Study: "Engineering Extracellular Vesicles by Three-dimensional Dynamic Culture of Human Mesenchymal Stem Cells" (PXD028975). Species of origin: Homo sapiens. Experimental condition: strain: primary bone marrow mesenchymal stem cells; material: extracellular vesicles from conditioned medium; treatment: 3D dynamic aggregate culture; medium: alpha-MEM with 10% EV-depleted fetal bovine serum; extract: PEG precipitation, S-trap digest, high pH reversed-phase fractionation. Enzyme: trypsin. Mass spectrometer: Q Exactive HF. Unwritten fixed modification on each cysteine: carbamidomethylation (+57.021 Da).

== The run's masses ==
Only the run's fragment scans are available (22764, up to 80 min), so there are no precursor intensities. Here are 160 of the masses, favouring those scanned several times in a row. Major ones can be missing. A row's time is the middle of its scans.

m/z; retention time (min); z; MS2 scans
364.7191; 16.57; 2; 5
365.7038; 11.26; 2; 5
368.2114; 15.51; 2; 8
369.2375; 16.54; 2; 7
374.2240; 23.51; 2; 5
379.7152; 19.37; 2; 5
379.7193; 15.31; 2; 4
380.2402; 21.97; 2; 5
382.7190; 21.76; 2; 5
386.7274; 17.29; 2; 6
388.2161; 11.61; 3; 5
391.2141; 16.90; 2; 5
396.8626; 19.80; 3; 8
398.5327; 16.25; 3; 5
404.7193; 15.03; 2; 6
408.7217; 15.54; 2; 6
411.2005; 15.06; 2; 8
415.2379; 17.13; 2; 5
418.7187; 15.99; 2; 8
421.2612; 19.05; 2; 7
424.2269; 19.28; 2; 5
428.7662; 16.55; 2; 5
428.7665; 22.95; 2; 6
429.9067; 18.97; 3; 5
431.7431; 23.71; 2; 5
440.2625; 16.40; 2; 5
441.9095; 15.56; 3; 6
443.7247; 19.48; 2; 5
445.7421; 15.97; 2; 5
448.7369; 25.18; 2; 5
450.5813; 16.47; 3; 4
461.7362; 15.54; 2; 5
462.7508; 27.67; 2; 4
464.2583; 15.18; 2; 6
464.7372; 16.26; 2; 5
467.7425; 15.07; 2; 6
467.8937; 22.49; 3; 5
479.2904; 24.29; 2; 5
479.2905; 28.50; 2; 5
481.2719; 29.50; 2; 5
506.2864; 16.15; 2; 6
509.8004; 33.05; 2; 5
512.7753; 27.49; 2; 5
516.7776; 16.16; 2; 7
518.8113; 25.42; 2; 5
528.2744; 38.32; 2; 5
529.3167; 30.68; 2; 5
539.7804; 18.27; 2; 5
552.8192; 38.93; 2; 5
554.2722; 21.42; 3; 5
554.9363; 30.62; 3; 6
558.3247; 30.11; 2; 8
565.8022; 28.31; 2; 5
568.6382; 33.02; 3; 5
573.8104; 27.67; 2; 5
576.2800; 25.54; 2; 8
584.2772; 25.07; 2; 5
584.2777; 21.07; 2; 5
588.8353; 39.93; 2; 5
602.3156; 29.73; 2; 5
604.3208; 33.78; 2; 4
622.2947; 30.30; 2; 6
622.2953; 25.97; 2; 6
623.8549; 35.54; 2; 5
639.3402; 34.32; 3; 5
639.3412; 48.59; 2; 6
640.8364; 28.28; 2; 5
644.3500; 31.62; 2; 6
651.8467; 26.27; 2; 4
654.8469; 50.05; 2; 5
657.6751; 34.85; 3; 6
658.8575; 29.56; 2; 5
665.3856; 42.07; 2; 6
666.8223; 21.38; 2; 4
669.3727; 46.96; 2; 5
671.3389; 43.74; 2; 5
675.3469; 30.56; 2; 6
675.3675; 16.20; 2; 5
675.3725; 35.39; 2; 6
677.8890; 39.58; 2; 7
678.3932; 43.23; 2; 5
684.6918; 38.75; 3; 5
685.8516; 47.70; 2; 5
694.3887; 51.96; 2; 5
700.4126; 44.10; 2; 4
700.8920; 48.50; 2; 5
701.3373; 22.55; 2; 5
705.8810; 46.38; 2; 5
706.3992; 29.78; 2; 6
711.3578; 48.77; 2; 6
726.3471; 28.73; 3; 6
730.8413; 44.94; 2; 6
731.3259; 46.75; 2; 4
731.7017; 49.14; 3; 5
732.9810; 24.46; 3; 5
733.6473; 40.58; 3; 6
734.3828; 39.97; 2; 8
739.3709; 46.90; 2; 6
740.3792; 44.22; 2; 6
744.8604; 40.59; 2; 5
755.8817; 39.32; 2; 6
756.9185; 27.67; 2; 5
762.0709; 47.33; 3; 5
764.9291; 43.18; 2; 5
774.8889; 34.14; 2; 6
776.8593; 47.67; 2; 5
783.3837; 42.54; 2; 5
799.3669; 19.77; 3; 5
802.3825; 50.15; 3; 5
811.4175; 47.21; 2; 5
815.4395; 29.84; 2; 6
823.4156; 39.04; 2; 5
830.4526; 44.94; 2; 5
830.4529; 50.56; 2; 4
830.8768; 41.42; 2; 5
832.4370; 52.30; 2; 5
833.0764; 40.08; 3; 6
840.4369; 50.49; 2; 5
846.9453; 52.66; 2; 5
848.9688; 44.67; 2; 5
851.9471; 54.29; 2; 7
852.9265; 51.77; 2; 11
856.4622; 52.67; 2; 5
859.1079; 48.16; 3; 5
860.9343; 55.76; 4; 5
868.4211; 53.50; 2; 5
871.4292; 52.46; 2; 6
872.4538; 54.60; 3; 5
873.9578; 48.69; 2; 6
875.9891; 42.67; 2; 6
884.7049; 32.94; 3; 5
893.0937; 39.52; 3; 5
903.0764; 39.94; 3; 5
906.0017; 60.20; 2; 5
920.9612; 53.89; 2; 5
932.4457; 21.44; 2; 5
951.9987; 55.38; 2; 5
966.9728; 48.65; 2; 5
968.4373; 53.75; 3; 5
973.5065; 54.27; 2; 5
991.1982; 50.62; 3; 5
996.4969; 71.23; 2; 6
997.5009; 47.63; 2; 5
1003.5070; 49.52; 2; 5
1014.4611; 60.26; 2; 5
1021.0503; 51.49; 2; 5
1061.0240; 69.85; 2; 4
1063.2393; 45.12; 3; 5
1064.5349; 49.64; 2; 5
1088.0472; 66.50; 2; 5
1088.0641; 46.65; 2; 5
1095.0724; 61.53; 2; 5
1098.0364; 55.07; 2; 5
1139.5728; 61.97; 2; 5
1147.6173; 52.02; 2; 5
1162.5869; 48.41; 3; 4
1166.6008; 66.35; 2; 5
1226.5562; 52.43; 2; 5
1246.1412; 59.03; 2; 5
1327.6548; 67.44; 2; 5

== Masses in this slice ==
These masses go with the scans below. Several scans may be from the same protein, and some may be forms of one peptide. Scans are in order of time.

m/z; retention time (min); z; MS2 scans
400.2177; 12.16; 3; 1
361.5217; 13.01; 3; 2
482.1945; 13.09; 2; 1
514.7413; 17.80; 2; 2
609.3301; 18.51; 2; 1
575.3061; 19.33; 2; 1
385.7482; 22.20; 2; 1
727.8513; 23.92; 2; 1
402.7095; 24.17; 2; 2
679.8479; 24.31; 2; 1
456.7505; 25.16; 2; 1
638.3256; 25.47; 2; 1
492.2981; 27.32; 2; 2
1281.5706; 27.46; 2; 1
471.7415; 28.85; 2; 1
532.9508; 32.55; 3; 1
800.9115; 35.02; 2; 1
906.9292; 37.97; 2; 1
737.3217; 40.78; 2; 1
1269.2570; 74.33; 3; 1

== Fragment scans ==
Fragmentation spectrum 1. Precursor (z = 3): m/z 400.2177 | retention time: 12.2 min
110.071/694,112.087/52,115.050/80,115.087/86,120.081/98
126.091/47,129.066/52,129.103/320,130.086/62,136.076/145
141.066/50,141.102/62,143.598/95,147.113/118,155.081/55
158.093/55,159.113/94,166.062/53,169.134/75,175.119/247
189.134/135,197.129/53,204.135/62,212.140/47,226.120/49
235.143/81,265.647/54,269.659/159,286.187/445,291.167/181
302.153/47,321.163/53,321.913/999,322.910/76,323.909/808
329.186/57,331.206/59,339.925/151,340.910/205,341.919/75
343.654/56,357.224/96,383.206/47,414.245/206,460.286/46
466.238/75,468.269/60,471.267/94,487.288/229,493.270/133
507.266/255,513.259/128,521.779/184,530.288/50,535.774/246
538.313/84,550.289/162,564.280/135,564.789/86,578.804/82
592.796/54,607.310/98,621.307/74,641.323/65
Best candidate: MRPQQAPVSGK
Match probability: 0.90
Protein: Golgin subfamily A member 7 (GOLGA7, Q7Z5G4)
Matched peaks:
147.11 → y1 +K
204.14 → y2 +G
291.17 → y3 +S
487.29 → y5 +PV
513.26 → b4
641.32 → b5 +Q
321.16 → b5^2+
129.10 → y1-H2O
130.09 → y1-NH3
235.14 → y5-H2O^2+
112.09 → immonium R-NH3

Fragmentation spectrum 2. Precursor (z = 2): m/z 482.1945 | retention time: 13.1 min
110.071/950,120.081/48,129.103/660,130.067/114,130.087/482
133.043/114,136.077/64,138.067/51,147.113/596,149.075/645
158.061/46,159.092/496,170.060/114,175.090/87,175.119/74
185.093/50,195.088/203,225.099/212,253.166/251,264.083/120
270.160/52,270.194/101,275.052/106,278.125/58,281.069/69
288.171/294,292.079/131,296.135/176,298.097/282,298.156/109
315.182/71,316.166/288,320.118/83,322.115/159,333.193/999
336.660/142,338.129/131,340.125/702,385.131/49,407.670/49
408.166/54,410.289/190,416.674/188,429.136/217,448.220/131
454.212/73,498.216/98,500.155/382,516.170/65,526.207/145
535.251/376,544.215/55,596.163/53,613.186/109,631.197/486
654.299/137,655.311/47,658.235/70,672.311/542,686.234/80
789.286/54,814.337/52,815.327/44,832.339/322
Best candidate: MCHSDWK
Match probability: 0.99
Protein: Collagen alpha-1(I) chain (COL1A1, P02452)
Matched peaks:
147.11 → y1 +K
333.19 → y2 +W
448.22 → y3 +D
535.25 → y4 +S
672.31 → y5 +H
336.66 → y5^2+
832.34 → y6 +C
416.67 → y6^2+
292.08 → b2 +MC
429.14 → b3 +H
516.17 → b4 +S
631.20 → b5 +D
129.10 → y1-H2O
130.09 → y1-NH3
315.18 → y2-H2O
316.17 → y2-NH3
654.30 → y5-H2O
814.34 → y6-H2O
407.67 → y6-H2O^2+
613.19 → b5-H2O
264.08 → a2
225.10 → int. HS
298.10 → int. CH
322.12 → int. HSD-H2O
340.13 → int. HSD
385.13 → int. CHS
500.16 → int. CHSD
526.21 → int. HSDW
110.07 → immonium H
133.04 → immonium C(cam)
159.09 → immonium W

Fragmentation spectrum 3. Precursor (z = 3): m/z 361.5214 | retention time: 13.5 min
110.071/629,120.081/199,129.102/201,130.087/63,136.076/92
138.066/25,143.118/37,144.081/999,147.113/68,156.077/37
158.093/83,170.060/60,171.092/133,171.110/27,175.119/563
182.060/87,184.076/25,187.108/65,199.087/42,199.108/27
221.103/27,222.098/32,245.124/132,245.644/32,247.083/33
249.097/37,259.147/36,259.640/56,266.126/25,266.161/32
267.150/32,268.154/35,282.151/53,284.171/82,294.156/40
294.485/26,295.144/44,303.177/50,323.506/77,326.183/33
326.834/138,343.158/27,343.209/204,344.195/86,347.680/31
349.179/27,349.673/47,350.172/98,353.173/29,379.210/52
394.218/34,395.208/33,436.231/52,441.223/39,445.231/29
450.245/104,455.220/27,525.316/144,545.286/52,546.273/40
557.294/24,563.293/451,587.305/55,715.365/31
Best candidate: NPGVQHFQR
Match probability: 0.99
Protein: LHFPL tetraspan subfamily member 2 protein (LHFPL2, Q6ZUX7)
Matched peaks:
175.12 → y1 +R
303.18 → y2 +Q
450.25 → y3 +F
587.31 → y4 +H
294.16 → y4^2+
715.37 → y5 +Q
436.23 → y7^2+ +GV
323.51 → y8^3+ +P
158.09 → y1-NH3
349.67 → y5-NH3^2+
110.07 → immonium H
120.08 → immonium F

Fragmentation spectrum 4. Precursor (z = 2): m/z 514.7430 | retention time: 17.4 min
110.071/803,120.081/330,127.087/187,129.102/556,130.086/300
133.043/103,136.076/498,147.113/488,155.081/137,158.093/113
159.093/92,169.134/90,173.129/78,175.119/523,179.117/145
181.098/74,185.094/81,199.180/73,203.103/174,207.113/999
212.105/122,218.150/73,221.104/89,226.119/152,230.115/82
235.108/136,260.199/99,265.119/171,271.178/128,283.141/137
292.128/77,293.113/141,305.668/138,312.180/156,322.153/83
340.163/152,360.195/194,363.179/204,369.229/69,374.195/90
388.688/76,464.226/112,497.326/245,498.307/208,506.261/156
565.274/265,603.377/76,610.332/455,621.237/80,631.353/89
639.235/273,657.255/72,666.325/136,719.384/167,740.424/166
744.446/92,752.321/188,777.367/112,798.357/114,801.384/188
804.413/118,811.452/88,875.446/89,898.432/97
Best candidate: not identified

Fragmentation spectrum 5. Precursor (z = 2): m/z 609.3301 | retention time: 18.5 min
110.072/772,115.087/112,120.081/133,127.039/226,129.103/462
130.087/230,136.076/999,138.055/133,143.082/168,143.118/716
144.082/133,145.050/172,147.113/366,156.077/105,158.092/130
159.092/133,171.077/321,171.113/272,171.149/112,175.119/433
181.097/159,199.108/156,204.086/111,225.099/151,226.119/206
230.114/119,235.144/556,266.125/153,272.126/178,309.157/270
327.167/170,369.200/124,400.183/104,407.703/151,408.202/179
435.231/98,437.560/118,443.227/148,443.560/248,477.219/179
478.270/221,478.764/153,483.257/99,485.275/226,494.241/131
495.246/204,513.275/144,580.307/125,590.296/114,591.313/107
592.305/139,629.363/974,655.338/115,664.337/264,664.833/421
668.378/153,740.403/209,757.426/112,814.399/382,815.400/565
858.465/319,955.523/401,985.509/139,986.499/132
Best candidate: VYPTQPSVAQK
Match probability: 0.99
Protein: Collagen alpha-1(I) chain (COL1A1, P02452)
Matched peaks:
147.11 → y1 +K
629.36 → y6
757.43 → y7 +Q
858.47 → y8 +T
955.52 → y9 +P
478.27 → y9^2+
129.10 → y1-H2O
130.09 → y1-NH3
740.40 → y7-NH3
443.23 → b4-H2O
235.14 → a2
309.16 → int. PTQ-H2O
327.17 → int. PTQ
483.26 → int. PSVAQ
136.08 → immonium Y

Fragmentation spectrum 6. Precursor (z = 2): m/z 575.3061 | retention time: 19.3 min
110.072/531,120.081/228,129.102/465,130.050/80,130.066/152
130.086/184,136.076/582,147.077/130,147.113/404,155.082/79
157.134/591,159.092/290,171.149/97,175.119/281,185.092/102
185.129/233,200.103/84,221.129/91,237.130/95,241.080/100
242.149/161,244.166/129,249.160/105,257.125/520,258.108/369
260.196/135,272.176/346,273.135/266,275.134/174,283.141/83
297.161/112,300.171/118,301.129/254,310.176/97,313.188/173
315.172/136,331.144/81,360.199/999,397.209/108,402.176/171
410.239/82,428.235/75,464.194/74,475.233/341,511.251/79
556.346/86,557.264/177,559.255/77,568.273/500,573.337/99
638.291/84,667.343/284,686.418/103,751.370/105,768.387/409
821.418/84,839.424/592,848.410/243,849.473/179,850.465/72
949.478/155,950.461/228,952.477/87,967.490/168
Best candidate: NWYISKNPK
Match probability: 0.70
Protein: Collagen alpha-1(I) chain (COL1A1, P02452), if the peptide is right
Matched peaks:
147.11 → y1 +K
244.17 → y2 +P
573.34 → y5 +SKN
686.42 → y6 +I
849.47 → y7 +Y
301.13 → b2 +NW
464.19 → b3 +Y
129.10 → y1-H2O
130.09 → y1-NH3
273.14 → a2
136.08 → immonium Y
159.09 → immonium W

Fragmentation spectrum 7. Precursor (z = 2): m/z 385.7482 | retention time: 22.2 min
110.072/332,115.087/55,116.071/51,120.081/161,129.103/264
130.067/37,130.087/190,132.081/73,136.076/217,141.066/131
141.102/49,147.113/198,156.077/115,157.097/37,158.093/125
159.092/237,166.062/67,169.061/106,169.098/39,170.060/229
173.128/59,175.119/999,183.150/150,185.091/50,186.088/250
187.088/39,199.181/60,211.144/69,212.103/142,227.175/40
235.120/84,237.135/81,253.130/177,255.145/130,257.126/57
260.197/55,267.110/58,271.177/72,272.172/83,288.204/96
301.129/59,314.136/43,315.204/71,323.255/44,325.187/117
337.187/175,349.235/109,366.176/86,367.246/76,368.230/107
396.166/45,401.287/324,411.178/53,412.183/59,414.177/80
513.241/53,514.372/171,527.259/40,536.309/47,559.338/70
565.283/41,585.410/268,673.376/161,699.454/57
Best candidate: ANALLIR
Match probability: 0.99
Protein: Guanine nucleotide-binding protein subunit alpha-11 (GNA11, P29992)
Matched peaks:
175.12 → y1 +R
288.20 → y2 +I
401.29 → y3 +L
514.37 → y4 +L
585.41 → y5 +A
699.45 → y6 +N
186.09 → b2 +AN
257.13 → b3 +A
271.18 → y2-NH3
169.06 → b2-NH3
158.09 → a2

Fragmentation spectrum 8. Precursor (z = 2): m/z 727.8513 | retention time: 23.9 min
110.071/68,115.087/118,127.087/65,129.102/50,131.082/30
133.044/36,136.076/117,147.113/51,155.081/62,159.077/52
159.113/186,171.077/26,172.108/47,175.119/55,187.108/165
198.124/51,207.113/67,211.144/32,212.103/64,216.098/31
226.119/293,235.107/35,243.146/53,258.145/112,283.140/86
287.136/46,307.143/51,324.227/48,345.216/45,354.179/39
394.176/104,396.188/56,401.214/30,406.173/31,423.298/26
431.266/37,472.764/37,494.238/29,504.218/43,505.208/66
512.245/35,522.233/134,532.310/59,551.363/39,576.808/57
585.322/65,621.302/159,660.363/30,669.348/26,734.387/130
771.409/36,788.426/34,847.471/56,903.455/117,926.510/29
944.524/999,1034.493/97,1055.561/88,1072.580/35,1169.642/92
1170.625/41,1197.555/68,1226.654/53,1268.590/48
Best candidate: SVAYMDQQTGNLK
Match probability: 0.99
Protein: Collagen alpha-1(I) chain (COL1A1, P02452)
Matched peaks:
147.11 → y1 +K
431.27 → y4 +GNL
532.31 → y5 +T
660.36 → y6 +Q
788.43 → y7 +Q
903.46 → y8 +D
1034.49 → y9 +M
1197.56 → y10 +Y
1268.59 → y11 +A
187.11 → b2 +SV
258.15 → b3 +A
129.10 → y1-H2O
159.11 → a2
287.14 → int. QTG
136.08 → immonium Y

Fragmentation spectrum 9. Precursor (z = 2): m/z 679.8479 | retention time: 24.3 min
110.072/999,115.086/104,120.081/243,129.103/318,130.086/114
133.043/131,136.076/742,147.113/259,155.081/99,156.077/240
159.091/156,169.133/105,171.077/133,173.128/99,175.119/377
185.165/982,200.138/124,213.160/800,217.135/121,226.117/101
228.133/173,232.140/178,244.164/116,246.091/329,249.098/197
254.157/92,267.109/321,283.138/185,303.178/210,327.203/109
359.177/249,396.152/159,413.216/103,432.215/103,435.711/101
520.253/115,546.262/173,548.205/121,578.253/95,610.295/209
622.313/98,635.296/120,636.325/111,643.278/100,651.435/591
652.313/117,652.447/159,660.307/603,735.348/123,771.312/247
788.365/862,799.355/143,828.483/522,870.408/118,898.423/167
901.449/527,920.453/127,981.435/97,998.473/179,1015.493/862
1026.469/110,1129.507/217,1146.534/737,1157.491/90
Best candidate: VLMNLQNNEAGR
Match probability: 0.99
Protein: Protein Wnt-5b (WNT5B, Q9H1J7)
Matched peaks:
175.12 → y1 +R
232.14 → y2 +G
303.18 → y3 +A
546.26 → y5 +NE
660.31 → y6 +N
788.37 → y7 +Q
901.45 → y8 +L
1015.49 → y9 +N
1146.53 → y10 +M
213.16 → b2 +VL
643.28 → y6-NH3
998.47 → y9-NH3
1129.51 → y10-NH3
185.17 → a2
200.14 → int. NL-CO
228.13 → int. NL
246.09 → int. MN
359.18 → int. LMN

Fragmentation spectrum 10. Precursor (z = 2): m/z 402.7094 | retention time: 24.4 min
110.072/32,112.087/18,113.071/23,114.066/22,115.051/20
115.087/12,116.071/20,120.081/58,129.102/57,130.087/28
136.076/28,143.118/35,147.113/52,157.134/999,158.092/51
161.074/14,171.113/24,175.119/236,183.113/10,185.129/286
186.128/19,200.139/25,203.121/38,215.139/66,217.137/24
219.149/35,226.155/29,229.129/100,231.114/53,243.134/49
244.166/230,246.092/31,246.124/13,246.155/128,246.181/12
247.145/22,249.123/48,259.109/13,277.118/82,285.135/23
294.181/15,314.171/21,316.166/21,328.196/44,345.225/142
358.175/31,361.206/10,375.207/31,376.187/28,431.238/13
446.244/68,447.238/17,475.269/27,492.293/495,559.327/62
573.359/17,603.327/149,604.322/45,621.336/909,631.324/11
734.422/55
Best candidate: GGMLAMPK
Match probability: 0.90
Protein: Collectin-10 (COLEC10, Q9Y6Z7)
Matched peaks:
147.11 → y1 +K
244.17 → y2 +P
375.21 → y3 +M
446.24 → y4 +A
559.33 → y5 +L
115.05 → b2 +GG
246.09 → b3 +M
129.10 → y1-H2O
130.09 → y1-NH3
226.16 → y2-H2O

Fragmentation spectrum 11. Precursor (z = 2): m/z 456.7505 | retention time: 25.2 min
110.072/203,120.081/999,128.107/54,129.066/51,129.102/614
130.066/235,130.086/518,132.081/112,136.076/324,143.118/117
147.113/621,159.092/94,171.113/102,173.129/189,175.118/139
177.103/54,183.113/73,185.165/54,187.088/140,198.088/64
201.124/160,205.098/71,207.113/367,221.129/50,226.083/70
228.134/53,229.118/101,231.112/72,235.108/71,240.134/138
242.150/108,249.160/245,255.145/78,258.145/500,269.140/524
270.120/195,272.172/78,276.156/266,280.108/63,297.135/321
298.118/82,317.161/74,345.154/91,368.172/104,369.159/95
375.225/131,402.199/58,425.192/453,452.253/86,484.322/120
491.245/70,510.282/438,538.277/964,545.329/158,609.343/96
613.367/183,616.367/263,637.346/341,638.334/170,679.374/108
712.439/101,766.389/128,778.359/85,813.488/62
Best candidate: no confident match

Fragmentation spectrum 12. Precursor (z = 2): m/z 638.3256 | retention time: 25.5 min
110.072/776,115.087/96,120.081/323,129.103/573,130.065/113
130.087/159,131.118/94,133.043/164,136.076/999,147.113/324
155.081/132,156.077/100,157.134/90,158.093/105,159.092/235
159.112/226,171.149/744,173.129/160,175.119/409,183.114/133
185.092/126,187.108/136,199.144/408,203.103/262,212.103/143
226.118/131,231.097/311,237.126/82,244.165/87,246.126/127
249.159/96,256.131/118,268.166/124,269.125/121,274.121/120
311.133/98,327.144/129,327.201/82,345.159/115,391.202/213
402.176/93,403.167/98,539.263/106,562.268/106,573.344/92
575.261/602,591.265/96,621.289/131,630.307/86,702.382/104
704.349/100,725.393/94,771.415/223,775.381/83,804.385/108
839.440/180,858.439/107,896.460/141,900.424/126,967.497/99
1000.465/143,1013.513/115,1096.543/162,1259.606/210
Best candidate: VVLCELGNPM(+15.99)K
Match probability: 0.99
Protein: Integrin alpha-IIb (ITGA2B, P08514)
Matched peaks:
147.11 → y1 +K
391.20 → y3 +PM(+15.99)
562.27 → y5 +GN
804.39 → y7 +EL
539.26 → y9^2+ +LC
199.14 → b2 +VV
771.42 → b7
129.10 → y1-H2O
130.09 → y1-NH3
327.20 → y3-CH4SO
900.42 → y8-CH4SO
1013.51 → y9-CH4SO
171.15 → a2
133.04 → immonium C(cam)

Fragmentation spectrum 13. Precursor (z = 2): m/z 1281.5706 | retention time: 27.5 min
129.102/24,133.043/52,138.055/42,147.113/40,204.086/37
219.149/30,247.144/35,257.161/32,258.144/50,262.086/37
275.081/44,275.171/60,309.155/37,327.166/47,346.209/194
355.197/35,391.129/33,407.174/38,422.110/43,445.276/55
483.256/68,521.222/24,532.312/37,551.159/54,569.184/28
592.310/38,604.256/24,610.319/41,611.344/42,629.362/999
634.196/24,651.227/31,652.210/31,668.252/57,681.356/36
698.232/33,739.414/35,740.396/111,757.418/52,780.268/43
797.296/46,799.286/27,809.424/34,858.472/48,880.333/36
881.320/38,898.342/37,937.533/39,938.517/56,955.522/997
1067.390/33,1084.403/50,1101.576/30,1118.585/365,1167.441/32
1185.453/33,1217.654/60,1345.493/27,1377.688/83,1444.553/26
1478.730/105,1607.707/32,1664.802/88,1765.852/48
Relative to scan 5, this peptide measures about 1344.48 Da heavier. The peaks in common include scan 5's y1, y6, y7, y8 and y9.
Best candidate: VFCNM(+15.99)ETGETCVYPTQPSVAQK
Match probability: 0.99
Protein: Collagen alpha-1(I) chain (COL1A1, P02452)
Matched peaks:
147.11 → y1 +K
275.17 → y2 +Q
346.21 → y3 +A
445.28 → y4 +V
532.31 → y5 +S
629.36 → y6 +P
757.42 → y7 +Q
858.47 → y8 +T
955.52 → y9 +P
1118.59 → y10 +Y
1217.65 → y11 +V
1377.69 → y12 +C
1478.73 → y13 +T
1664.80 → y15 +GE
1765.85 → y16 +T
247.14 → b2 +VF
407.17 → b3 +C
521.22 → b4 +N
668.25 → b5 +M(+15.99)
797.30 → b6 +E
898.34 → b7 +T
1084.40 → b9 +GE
1185.45 → b10 +T
1345.49 → b11 +C
1444.55 → b12 +V
129.10 → y1-H2O
257.16 → y2-H2O
258.14 → y2-NH3
611.34 → y6-H2O
739.41 → y7-H2O
740.40 → y7-NH3
604.26 → b5-CH4SO
651.23 → b5-NH3
780.27 → b6-NH3
880.33 → b7-H2O
881.32 → b7-NH3
1067.39 → b9-NH3
1167.44 → b10-H2O
219.15 → a2
262.09 → int. NM(+15.99)
275.08 → int. CN
309.16 → int. PTQ-H2O
327.17 → int. PTQ
355.20 → int. PSVA
391.13 → int. NM(+15.99)E
483.26 → int. PSVAQ
551.16 → int. CNM(+15.99)E
569.18 → int. FCNM(+15.99)
610.32 → int. PTQPSV
133.04 → immonium C(cam)

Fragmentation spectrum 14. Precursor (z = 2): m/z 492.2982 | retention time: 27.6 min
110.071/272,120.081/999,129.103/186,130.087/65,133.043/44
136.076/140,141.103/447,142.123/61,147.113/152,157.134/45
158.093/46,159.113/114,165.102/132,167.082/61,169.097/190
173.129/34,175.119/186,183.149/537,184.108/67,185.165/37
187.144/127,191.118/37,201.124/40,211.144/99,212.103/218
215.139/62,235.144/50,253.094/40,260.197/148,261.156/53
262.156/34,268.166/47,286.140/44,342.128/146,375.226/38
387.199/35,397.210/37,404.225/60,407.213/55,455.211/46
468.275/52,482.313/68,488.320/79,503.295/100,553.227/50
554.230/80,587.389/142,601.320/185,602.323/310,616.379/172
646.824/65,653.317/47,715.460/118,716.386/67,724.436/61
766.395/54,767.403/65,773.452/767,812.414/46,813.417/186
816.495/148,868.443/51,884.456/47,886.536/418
Best candidate: PLGEVVTLR
Match probability: 0.99
Protein: A disintegrin and metalloproteinase with thrombospondin motifs 13 (ADAMTS13, Q76LX8)
Matched peaks:
175.12 → y1 +R
488.32 → y4 +VTL
587.39 → y5 +V
773.45 → y7 +GE
886.54 → y8 +L
211.14 → b2 +PL
268.17 → b3 +G
397.21 → b4 +E
158.09 → y1-NH3
183.15 → a2
286.14 → int. GEV

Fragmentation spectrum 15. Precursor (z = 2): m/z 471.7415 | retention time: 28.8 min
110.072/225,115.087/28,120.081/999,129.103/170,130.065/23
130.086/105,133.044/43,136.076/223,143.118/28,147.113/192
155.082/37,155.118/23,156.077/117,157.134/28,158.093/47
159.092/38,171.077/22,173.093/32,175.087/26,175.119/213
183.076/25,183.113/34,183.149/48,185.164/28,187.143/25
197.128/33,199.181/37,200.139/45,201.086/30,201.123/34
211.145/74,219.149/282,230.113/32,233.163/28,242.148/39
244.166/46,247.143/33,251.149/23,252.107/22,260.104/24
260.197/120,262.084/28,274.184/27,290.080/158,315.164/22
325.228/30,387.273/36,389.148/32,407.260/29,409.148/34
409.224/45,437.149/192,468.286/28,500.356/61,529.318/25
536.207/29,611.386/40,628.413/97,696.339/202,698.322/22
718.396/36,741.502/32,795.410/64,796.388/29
Best candidate: FVCEFIK
Match probability: 0.95
Protein: Collectin-10 (COLEC10, Q9Y6Z7)
Matched peaks:
147.11 → y1 +K
260.20 → y2 +I
407.26 → y3 +F
696.34 → y5 +CE
795.41 → y6 +V
247.14 → b2 +FV
536.21 → b4 +CE
129.10 → y1-H2O
130.09 → y1-NH3
219.15 → a2
260.10 → int. VC
262.08 → int. CE-CO
290.08 → int. CE
389.15 → int. VCE
437.15 → int. CEF
120.08 → immonium F
133.04 → immonium C(cam)

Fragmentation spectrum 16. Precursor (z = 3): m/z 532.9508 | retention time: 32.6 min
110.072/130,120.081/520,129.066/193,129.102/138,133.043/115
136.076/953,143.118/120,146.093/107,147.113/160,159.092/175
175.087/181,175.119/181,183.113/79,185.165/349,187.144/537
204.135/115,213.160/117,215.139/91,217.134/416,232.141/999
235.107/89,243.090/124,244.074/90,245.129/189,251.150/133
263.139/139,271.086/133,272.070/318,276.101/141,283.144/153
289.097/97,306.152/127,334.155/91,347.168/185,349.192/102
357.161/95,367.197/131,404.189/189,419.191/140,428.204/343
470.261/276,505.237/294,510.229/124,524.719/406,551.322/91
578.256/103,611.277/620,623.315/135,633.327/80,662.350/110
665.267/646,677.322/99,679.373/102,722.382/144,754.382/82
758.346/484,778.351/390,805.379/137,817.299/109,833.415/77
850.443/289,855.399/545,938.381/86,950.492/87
Best candidate: LHPDDVAGIQALYGK
Match probability: 0.99
Protein: Matrix metalloproteinase-19 (MMP19, Q99542)
Matched peaks:
147.11 → y1 +K
204.14 → y2 +G
367.20 → y3 +Y
551.32 → y5 +AL
679.37 → y6 +Q
251.15 → b2 +LH
578.26 → b5 +PDD
677.32 → b6 +V
805.38 → b8 +AG
129.10 → y1-H2O
662.35 → y6-NH3
110.07 → immonium H
136.08 → immonium Y

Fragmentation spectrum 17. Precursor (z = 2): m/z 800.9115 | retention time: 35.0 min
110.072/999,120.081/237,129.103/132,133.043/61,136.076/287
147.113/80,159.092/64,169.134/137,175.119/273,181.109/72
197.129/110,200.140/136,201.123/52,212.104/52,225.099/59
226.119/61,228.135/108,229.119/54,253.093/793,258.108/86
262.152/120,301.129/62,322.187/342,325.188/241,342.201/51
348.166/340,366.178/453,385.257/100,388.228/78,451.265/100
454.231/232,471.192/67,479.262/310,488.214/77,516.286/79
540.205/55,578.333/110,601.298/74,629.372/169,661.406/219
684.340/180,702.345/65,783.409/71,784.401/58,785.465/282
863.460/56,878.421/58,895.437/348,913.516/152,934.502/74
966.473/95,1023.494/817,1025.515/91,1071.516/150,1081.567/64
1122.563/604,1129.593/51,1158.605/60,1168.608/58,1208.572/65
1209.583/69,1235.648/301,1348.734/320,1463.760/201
Best candidate: HDLLVGAPLYMESR
Match probability: 0.99
Protein: Integrin alpha-IIb (ITGA2B, P08514)
Matched peaks:
175.12 → y1 +R
262.15 → y2 +S
895.44 → y7
966.47 → y8 +A
1023.49 → y9 +G
1122.56 → y10 +V
1235.65 → y11 +L
1348.73 → y12 +L
1463.76 → y13 +D
253.09 → b2 +HD
366.18 → b3 +L
479.26 → b4 +L
578.33 → b5 +V
348.17 → b3-H2O
225.10 → a2
451.27 → a4
201.12 → int. DL-CO
226.12 → int. GAP
228.14 → int. VGA
229.12 → int. DL
325.19 → int. VGAP
342.20 → int. DLL
110.07 → immonium H
136.08 → immonium Y

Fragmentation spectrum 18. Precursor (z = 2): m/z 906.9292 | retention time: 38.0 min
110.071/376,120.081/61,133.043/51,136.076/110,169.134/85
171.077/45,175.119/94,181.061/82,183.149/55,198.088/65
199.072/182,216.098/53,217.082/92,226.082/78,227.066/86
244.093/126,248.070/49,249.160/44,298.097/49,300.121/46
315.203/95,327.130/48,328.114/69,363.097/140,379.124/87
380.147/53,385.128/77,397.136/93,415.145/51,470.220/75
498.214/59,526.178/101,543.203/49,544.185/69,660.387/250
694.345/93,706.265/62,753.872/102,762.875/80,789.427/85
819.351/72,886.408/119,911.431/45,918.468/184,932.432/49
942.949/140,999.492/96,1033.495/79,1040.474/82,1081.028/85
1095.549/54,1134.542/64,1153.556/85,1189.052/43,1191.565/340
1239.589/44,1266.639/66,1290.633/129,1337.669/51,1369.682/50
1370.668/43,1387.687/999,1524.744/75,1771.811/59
Best candidate: SCDLALLETYCATPAK
Match probability: 0.90
Protein: Insulin-like growth factor 2 (IGF2, P01344)
Matched peaks:
315.20 → y3 +PAK
911.43 → y8
1040.47 → y9 +E
1153.56 → y10 +L
1266.64 → y11 +L
1337.67 → y12 +A
248.07 → b2 +SC
363.10 → b3 +D
133.04 → immonium C(cam)
136.08 → immonium Y

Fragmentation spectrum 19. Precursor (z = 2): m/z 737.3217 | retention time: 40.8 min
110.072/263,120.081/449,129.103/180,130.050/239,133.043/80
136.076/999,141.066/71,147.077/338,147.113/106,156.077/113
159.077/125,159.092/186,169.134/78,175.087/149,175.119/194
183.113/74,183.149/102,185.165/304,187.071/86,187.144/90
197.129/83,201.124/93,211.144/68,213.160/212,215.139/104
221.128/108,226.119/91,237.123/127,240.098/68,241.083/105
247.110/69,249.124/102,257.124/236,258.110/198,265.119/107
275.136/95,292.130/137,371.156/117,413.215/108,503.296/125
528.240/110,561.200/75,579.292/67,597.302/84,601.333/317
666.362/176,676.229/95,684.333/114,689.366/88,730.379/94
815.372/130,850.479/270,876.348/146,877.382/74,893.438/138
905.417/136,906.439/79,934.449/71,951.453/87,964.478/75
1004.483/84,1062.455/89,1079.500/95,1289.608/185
Best candidate: FTYSVTVDGCTSH
Match probability: 0.75
Protein: Collagen alpha-1(I) chain (COL1A1, P02452), if the peptide is right
Matched peaks:
156.08 → y1 +H
561.20 → y5
676.23 → y6 +D
876.35 → y8 +TV
1062.46 → y10 +SV
249.12 → b2 +FT
221.13 → a2
110.07 → immonium H
120.08 → immonium F
133.04 → immonium C(cam)
136.08 → immonium Y

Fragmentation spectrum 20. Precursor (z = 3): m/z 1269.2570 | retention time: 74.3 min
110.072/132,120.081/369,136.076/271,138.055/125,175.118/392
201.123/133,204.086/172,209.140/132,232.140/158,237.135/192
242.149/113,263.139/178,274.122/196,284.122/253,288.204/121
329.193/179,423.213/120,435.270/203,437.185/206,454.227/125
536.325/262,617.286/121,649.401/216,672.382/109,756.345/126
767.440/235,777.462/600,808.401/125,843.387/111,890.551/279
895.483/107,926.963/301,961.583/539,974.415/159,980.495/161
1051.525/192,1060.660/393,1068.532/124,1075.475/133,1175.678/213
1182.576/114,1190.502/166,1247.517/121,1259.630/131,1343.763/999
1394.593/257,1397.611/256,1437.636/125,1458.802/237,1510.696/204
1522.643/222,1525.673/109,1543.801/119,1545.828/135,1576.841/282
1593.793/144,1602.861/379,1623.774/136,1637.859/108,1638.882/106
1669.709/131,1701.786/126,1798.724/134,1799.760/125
Best candidate: HVWFGESMTDGFQFEYGGQGSDPADVAIQLTFLR
Match probability: 0.99
Protein: Collagen alpha-1(I) chain (COL1A1, P02452)
Matched peaks:
175.12 → y1 +R
288.20 → y2 +L
435.27 → y3 +F
536.33 → y4 +T
649.40 → y5 +L
777.46 → y6 +Q
890.55 → y7 +I
961.58 → y8 +A
1060.66 → y9 +V
1175.68 → y10 +D
1343.76 → y12 +PA
672.38 → y12^2+
1458.80 → y13 +D
1545.83 → y14 +S
1602.86 → y15 +G
237.14 → b2 +HV
423.21 → b3 +W
756.35 → b6 +FGE
843.39 → b7 +S
974.42 → b8 +M
1075.48 → b9 +T
1190.50 → b10 +D
1247.52 → b11 +G
1394.59 → b12 +F
1522.64 → b13 +Q
1669.71 → b14 +F
1798.72 → b15 +E
209.14 → a2
242.15 → int. IQ
284.12 → int. DPA
454.23 → int. PADVA
110.07 → immonium H
120.08 → immonium F
136.08 → immonium Y

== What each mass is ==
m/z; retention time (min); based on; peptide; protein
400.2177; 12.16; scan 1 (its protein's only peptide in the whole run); MRPQQAPVSGK; GOLGA7 (rests on one peptide)
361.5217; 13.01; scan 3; NPGVQHFQR; LHFPL2
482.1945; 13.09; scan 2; MCHSDWK; COL1A1
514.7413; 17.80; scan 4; no label; -
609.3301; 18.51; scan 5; VYPTQPSVAQK; COL1A1
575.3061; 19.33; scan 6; NWYISKNPK (uncertain); COL1A1, if the peptide is right
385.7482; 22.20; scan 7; ANALLIR; GNA11
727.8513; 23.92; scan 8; SVAYMDQQTGNLK; COL1A1
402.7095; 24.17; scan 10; GGMLAMPK; COLEC10
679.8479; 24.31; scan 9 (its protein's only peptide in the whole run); VLMNLQNNEAGR; WNT5B (rests on one peptide)
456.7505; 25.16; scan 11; no label; -
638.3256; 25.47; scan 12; VVLCELGNPM(+15.99)K; ITGA2B
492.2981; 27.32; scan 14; PLGEVVTLR; ADAMTS13
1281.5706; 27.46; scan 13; VFCNM(+15.99)ETGETCVYPTQPSVAQK; COL1A1
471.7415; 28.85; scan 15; FVCEFIK; COLEC10
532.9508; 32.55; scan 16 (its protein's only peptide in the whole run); LHPDDVAGIQALYGK; MMP19 (rests on one peptide)
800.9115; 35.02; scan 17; HDLLVGAPLYMESR; ITGA2B
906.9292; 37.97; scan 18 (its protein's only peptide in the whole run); SCDLALLETYCATPAK; IGF2 (rests on one peptide)
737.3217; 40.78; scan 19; FTYSVTVDGCTSH (uncertain); COL1A1, if the peptide is right
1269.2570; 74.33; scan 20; HVWFGESMTDGFQFEYGGQGSDPADVAIQLTFLR; COL1A1

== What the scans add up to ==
- Scans 2, 5, 8, 13 and 20: 5 peptides of Collagen alpha-1(I) chain (COL1A1, P02452). These scans cover residues 1264-1270, 1289-1310, 1323-1356 and 1373-1385 of its 1464 residues. Scans 6 and 19 may belong here too.
- Scans 10 and 15: 2 peptides of Collectin-10 (COLEC10, Q9Y6Z7). These scans cover residues 180-187 and 268-274 of its 277 residues.
- Scans 12 and 17: 2 peptides of Integrin alpha-IIb (ITGA2B, P08514). These scans cover residues 335-348 and 715-725 of its 1039 residues.